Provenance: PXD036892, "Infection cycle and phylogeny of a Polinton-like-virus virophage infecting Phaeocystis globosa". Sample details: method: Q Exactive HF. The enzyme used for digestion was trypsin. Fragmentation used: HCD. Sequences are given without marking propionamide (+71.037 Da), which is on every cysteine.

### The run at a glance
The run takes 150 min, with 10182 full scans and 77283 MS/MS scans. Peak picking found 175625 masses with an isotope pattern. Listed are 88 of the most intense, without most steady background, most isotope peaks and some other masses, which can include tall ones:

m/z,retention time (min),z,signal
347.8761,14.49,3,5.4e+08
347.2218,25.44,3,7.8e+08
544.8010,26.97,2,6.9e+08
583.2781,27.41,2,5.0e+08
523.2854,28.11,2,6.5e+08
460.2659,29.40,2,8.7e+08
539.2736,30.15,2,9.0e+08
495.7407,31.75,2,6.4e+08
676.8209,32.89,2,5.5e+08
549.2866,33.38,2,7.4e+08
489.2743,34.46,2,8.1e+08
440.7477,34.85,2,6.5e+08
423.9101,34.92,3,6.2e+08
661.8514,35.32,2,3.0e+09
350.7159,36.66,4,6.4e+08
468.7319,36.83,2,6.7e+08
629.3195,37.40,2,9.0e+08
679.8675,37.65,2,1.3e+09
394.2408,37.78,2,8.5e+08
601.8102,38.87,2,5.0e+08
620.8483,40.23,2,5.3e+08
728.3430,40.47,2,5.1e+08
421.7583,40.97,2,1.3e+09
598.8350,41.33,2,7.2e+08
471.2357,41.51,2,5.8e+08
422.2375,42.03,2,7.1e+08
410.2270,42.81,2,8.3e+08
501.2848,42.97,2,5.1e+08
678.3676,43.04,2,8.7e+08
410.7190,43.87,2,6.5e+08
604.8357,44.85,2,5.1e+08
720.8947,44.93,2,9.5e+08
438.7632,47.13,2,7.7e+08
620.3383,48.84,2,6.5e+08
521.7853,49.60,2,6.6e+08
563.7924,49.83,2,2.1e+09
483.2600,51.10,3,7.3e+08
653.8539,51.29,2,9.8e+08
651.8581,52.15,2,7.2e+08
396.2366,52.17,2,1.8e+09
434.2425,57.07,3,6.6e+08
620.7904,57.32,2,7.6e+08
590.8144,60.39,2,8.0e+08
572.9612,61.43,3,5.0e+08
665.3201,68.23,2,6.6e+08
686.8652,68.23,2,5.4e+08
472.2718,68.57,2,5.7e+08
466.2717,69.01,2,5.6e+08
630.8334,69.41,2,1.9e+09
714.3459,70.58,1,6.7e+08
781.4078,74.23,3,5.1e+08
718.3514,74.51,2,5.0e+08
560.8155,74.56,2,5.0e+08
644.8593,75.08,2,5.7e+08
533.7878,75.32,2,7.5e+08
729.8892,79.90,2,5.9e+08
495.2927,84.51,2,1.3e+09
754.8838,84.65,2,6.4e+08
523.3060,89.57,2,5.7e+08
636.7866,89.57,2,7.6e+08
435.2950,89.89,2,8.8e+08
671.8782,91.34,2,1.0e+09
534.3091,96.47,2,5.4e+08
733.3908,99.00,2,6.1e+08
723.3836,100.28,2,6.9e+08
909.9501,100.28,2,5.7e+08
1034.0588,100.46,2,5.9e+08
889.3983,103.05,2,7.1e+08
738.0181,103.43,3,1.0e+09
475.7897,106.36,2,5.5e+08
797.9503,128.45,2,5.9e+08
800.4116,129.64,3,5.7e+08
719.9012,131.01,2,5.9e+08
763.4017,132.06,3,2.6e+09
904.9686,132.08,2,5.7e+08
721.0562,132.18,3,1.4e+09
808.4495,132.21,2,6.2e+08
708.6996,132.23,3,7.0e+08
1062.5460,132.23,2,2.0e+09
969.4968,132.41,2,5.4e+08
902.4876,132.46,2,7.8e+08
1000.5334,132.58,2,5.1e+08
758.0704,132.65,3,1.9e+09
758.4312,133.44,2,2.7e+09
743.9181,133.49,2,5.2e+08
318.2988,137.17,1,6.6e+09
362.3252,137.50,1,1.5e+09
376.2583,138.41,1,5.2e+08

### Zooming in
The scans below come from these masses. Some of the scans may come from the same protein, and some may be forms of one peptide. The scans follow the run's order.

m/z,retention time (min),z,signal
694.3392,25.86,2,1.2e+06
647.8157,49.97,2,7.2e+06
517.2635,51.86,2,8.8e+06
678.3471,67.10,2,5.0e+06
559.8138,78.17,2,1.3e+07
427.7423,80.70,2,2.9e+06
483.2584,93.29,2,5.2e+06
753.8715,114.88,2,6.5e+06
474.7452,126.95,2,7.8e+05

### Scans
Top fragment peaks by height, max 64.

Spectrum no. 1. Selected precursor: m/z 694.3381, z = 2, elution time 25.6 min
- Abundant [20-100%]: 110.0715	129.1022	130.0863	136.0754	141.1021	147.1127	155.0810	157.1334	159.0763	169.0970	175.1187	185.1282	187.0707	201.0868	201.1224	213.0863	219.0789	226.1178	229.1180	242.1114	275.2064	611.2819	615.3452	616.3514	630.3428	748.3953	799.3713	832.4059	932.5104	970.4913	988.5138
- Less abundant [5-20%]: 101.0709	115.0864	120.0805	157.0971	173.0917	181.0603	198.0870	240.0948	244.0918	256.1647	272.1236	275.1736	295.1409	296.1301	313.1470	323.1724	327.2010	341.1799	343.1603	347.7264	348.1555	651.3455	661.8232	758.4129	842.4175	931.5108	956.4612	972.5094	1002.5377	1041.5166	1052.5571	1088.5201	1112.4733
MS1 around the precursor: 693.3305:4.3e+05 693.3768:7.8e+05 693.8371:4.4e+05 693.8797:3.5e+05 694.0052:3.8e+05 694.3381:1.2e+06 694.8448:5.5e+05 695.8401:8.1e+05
Sequence: no peptide assigned

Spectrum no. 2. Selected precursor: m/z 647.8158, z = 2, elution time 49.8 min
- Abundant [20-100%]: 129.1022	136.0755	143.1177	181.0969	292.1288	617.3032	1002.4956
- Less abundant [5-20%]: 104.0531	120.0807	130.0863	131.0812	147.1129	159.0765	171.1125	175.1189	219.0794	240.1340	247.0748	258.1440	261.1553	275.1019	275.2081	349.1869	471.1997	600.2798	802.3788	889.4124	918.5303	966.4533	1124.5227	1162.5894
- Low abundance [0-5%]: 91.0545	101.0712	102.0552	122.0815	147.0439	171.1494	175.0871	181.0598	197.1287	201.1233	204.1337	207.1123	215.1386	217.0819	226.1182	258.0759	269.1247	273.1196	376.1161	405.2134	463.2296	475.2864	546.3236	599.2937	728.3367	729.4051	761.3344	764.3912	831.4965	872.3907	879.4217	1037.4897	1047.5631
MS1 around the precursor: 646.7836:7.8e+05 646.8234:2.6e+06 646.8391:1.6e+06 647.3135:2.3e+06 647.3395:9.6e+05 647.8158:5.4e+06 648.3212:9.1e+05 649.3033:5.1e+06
Sequence: QSLSDW[Dioxidation]LTANK (40%)
Fragment matches: {"129.10": "y1-H2O", "966.45": "y8", "147.11": "y1", "130.09": "y1-NH3", "261.16": "y2", "101.07": "a1", "879.42": "y7", "764.39": "y6", "546.32": "y5"}

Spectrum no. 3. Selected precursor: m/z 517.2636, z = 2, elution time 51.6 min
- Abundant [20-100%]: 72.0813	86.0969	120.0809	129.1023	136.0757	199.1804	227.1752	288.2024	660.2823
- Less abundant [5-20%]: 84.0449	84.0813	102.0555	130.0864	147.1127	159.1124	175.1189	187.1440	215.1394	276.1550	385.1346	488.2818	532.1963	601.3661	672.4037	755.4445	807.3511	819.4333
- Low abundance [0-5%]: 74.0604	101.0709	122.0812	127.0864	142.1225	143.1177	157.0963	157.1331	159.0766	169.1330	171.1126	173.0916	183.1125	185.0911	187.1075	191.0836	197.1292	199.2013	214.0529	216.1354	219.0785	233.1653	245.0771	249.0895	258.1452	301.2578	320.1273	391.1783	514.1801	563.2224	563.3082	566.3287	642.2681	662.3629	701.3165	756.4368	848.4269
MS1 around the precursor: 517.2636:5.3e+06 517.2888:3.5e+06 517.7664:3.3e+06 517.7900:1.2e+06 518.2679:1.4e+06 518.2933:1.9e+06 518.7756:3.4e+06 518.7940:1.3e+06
Sequence: IIFPGDDEK (99%)
Fragment matches: {"86.10": "imm L/I", "199.18": "a2", "660.28": "y6", "120.08": "imm F", "227.18": "b2", "129.10": "y1-H2O", "807.35": "y7", "84.08": "imm K-NH3", "147.11": "y1", "385.13": "internal PGDD", "84.04": "imm E-H2O", "130.09": "y1-NH3", "102.06": "imm E", "276.16": "y2", "258.15": "y2-H2O", "642.27": "y6-H2O", "391.18": "y3", "514.18": "internal PGDDE", "245.08": "internal DE"}

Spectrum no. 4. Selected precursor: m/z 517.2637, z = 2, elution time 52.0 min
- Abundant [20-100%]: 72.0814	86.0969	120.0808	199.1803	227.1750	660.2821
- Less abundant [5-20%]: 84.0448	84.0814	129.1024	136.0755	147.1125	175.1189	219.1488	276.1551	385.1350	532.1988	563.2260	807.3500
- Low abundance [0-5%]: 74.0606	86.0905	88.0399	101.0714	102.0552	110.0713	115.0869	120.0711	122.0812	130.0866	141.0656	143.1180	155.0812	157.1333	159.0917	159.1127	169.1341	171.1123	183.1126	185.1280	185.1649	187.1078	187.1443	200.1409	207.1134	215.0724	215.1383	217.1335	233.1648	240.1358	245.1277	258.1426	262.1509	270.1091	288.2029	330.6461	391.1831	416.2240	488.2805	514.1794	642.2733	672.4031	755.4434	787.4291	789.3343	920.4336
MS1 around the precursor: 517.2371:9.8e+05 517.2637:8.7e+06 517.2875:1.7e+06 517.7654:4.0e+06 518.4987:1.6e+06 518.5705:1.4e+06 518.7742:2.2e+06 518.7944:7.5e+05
The same precursor as scan 3 and at about the same time. Shared peaks include that scan's b2, y1, y2, y3, y6 and y7.
Sequence: IIFPGDDEK (99%)
Fragment matches: {"86.10": "imm L/I", "199.18": "a2", "120.08": "imm F", "660.28": "y6", "227.18": "b2", "807.35": "y7", "129.10": "y1-H2O", "84.08": "imm K-NH3", "385.14": "internal PGDD", "147.11": "y1", "276.16": "y2", "84.04": "imm E-H2O", "563.23": "y5", "258.14": "y2-H2O", "130.09": "y1-NH3", "102.06": "imm E", "391.18": "y3", "330.65": "y6 2+", "514.18": "internal PGDDE", "88.04": "imm D", "245.13": "internal FP", "217.13": "internal FP-CO", "642.27": "y6-H2O", "789.33": "y7-H2O", "270.11": "internal PGD", "155.08": "internal PG", "920.43": "y8"}

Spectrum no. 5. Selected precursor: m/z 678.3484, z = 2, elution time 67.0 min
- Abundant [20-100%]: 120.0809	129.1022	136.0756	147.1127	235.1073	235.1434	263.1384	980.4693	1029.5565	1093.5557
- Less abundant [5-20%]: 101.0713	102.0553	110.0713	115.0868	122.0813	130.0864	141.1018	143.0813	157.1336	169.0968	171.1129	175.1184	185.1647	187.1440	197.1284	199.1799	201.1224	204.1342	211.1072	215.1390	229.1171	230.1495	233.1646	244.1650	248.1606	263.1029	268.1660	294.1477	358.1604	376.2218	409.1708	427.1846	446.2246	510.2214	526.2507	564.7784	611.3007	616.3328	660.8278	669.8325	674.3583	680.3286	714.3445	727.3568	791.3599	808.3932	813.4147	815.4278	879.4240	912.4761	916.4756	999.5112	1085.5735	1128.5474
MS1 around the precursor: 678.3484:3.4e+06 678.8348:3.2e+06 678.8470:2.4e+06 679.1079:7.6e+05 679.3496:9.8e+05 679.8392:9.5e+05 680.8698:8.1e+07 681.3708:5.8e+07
Sequence: YVLTAQGLTDM[Oxidation]K (99%)
Fragment matches: {"235.14": "a2", "136.08": "imm Y", "263.14": "b2", "129.10": "y1-H2O", "147.11": "y1", "980.47": "y9", "1093.56": "y10", "1029.56": "y10-CH4SO", "215.14": "internal LT", "680.33": "y6", "294.15": "y2", "879.42": "y8", "916.48": "y9-CH4SO", "101.07": "imm Q", "130.09": "y1-NH3", "187.14": "internal LT-CO", "510.22": "y4", "815.43": "y8-CH4SO", "616.33": "y6-CH4SO", "669.83": "prec-NH3 2+", "791.36": "y7-NH3", "197.13": "internal LT-H2O", "808.39": "y7", "409.17": "y3", "171.11": "internal GL", "376.22": "b3", "230.15": "y2-CH4SO", "446.22": "y4-CH4SO"}

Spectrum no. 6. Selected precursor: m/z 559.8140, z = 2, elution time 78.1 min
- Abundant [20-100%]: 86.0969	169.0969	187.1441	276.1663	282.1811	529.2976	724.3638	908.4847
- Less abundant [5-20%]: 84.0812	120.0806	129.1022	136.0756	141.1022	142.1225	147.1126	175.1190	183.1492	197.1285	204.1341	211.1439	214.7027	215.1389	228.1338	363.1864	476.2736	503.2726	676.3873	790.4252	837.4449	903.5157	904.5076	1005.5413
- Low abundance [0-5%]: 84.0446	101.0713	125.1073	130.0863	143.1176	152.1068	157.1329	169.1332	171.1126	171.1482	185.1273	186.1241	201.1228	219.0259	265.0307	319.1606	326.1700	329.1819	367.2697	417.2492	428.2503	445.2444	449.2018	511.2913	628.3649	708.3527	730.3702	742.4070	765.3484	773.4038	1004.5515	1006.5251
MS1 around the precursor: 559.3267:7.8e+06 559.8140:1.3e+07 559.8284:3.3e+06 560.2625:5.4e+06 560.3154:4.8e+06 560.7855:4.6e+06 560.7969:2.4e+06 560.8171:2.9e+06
Sequence: IPALYGIDTR (99%)
Fragment matches: {"86.10": "imm L/I", "276.17": "y2", "169.10": "internal PA", "282.18": "b3", "724.36": "y6", "908.48": "y8", "837.44": "y7", "141.10": "internal PA-CO", "211.14": "b2", "183.15": "a2", "1005.54": "y9", "175.12": "y1", "503.27": "y9 2+", "136.08": "imm Y", "171.11": "internal GI", "445.24": "internal PALY", "143.12": "internal GI-CO", "157.13": "internal AL-CO", "449.20": "internal YGID", "185.13": "internal AL"}

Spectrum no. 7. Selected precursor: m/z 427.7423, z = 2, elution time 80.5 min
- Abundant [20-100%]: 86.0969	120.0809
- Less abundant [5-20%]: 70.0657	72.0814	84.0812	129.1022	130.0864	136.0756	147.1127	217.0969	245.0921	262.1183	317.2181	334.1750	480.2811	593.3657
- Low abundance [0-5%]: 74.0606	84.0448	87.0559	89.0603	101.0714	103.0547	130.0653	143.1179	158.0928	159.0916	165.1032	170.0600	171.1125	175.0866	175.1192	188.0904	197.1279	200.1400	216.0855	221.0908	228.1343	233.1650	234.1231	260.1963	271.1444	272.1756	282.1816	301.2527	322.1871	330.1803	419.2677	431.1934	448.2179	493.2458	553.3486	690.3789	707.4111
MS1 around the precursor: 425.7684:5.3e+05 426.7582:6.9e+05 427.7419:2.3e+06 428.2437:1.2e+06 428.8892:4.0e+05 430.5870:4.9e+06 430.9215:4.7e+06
Sequence: FNLYGLK (99%)
Fragment matches: {"120.08": "imm F", "86.10": "imm L/I", "317.22": "y3", "147.11": "y1", "262.12": "b2", "129.10": "y1-H2O", "480.28": "y4", "593.37": "y5", "84.08": "imm K-NH3", "245.09": "b2-NH3", "136.08": "imm Y", "334.18": "internal LYG", "130.09": "y1-NH3", "260.20": "y2", "707.41": "y6", "690.38": "y6-NH3", "234.12": "a2", "143.12": "internal GL-CO", "200.14": "internal NL-CO", "228.13": "internal NL", "448.22": "internal NLYG", "87.06": "imm N", "171.11": "internal GL", "221.09": "internal YG"}

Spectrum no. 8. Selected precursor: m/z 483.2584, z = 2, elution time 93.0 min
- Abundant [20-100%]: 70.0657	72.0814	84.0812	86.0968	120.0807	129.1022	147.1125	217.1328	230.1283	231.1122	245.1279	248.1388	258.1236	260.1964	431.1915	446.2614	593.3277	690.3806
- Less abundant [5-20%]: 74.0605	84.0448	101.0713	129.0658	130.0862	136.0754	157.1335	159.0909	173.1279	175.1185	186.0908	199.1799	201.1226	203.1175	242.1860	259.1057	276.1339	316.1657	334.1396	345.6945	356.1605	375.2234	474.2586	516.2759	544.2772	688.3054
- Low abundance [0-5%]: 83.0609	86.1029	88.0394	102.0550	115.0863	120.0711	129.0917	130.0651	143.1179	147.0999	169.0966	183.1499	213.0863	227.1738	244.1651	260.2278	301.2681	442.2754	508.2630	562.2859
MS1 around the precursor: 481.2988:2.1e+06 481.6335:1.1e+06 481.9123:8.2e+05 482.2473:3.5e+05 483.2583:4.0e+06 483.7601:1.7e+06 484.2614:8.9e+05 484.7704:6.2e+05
Sequence: QFPFADLK (99%)
Fragment matches: {"86.10": "imm L/I", "70.07": "imm P", "260.20": "y2", "431.19": "internal PFAD", "248.14": "a2", "120.08": "imm F", "690.38": "y6", "129.10": "y1-H2O", "147.11": "y1", "258.12": "b2-H2O", "84.08": "imm K-NH3", "217.13": "internal FP-CO", "245.13": "internal FP", "593.33": "y5", "446.26": "y4", "130.09": "y1-NH3", "84.04": "imm Q-NH3", "101.07": "a1", "316.17": "internal PFA", "544.28": "internal PFADL", "375.22": "y3", "688.31": "b6-H2O", "276.13": "b2", "334.14": "internal FAD", "242.19": "y2-H2O", "345.69": "y6 2+", "356.16": "b3-NH3", "259.11": "b2-NH3", "88.04": "imm D"}

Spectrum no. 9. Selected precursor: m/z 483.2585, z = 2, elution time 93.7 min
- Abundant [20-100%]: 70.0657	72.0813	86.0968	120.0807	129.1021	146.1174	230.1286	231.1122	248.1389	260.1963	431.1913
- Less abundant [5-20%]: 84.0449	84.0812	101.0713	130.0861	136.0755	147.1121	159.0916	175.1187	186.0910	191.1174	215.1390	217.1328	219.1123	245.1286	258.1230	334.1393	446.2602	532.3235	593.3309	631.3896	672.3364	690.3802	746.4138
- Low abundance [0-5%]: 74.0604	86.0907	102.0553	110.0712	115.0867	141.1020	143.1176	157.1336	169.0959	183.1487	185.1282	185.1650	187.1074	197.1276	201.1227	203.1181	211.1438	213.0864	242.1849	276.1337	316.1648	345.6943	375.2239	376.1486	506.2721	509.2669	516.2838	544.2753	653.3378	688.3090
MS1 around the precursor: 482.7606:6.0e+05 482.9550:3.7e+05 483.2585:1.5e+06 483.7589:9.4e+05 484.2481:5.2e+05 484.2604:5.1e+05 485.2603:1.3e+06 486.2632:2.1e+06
The same precursor as scan 8. Shared peaks include that scan's b2, y1, y2, y3, y4, y5, y6 and y6 2+.
Sequence: QFPFADLK (99%)
Fragment matches: {"120.08": "imm F", "86.10": "imm L/I", "70.07": "imm P", "260.20": "y2", "129.10": "y1-H2O", "248.14": "a2", "431.19": "internal PFAD", "191.12": "internal FA-CO", "690.38": "y6", "84.08": "imm K-NH3", "147.11": "y1", "334.14": "internal FAD", "84.04": "imm Q-NH3", "217.13": "internal FP-CO", "258.12": "b2-H2O", "130.09": "y1-NH3", "219.11": "internal FA", "245.13": "internal FP", "446.26": "y4", "101.07": "a1", "593.33": "y5", "688.31": "b6-H2O", "375.22": "y3", "345.69": "y6 2+", "276.13": "b2", "316.16": "internal PFA", "242.18": "y2-H2O", "544.28": "internal PFADL"}

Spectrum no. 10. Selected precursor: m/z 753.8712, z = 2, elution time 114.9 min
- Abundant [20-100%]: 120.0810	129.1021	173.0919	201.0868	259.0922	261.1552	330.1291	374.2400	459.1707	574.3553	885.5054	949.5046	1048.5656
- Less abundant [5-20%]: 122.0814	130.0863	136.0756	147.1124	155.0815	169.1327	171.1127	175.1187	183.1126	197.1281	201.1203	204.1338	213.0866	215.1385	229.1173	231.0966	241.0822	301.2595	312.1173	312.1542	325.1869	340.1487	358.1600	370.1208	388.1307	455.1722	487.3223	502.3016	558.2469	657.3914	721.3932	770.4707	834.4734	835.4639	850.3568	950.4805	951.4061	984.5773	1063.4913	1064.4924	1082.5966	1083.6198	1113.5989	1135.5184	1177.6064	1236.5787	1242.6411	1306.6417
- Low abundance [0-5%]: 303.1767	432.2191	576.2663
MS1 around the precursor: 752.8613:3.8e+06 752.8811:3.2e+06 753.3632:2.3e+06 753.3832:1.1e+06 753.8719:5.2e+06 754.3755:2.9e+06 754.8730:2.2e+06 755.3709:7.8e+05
Sequence: none found

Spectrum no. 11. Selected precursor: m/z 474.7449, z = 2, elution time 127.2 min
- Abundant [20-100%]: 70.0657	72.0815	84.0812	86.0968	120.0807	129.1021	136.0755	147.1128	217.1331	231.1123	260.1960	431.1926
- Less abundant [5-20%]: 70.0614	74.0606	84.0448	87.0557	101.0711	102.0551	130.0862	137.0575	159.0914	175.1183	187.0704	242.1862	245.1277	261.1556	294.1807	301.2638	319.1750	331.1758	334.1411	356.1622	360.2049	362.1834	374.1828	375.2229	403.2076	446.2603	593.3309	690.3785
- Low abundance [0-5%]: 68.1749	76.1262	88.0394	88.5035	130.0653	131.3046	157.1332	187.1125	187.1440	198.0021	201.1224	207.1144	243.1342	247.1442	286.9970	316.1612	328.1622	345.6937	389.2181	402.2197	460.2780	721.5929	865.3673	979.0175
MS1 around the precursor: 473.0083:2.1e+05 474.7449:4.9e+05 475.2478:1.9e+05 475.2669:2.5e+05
Relative to scan 8, this peptide measures about 17.03 Da lighter. Shared peaks include scan 8's y1, y2, y3, y4, y5, y6 and y6 2+.
Sequence: [Gln->pyro-Glu]-QFPFADLK (99%)
Fragment matches: {"70.07": "imm P", "86.10": "imm L/I", "260.20": "y2", "120.08": "imm F", "231.11": "a2", "129.10": "y1-H2O", "431.19": "internal PFAD", "147.11": "y1", "217.13": "internal FP-CO", "84.08": "imm K-NH3", "593.33": "y5", "245.13": "internal FP", "84.04": "a1", "446.26": "y4", "130.09": "y1-NH3", "334.14": "internal FAD", "690.38": "y6", "375.22": "y3", "101.07": "imm Q", "242.19": "y2-H2O", "187.07": "internal AD", "356.16": "b3", "345.69": "y6 2+", "328.16": "a3", "88.04": "imm D"}

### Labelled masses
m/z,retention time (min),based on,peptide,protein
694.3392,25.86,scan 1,unassigned,-
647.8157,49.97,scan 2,QSLSDW[Dioxidation]LTANK (only a guess),"Carbamoyl-phosphate synthase small subunit N-terminal domain-containing protein (A0A7S0H7A4), if the peptide is right"
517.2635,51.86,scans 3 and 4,IIFPGDDEK,Carbamoyl-phosphate synthase small subunit N-terminal domain-containing protein (A0A7S0H7A4)
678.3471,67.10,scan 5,YVLTAQGLTDM[Oxidation]K,Casein kinase II subunit beta (A0A7S0DWB1)
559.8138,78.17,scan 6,IPALYGIDTR,Carbamoyl-phosphate synthase small subunit N-terminal domain-containing protein (A0A7S0H7A4)
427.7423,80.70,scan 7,FNLYGLK,Casein kinase II subunit beta (A0A7S0DWB1)
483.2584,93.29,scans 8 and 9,QFPFADLK,aspartate--tRNA ligase (A0A7S0E8L4)
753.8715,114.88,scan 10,unassigned,-
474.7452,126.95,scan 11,[Gln->pyro-Glu]-QFPFADLK,aspartate--tRNA ligase (A0A7S0E8L4)

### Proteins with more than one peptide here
- Scans 3, 4 and 6: 2 peptides of Carbamoyl-phosphate synthase small subunit N-terminal domain-containing protein (PANT1444_LOCUS1871, A0A7S0H7A4, Phaeocystis antarctica). These scans cover residues 190-199 and 215-223 of its 274 residues. Scan 2 may belong here too.
- Scans 5 and 7: 2 peptides of Casein kinase II subunit beta (PANT1444_LOCUS639, A0A7S0DWB1, Phaeocystis antarctica). These scans cover residues 64-70 and 119-130 of its 258 residues.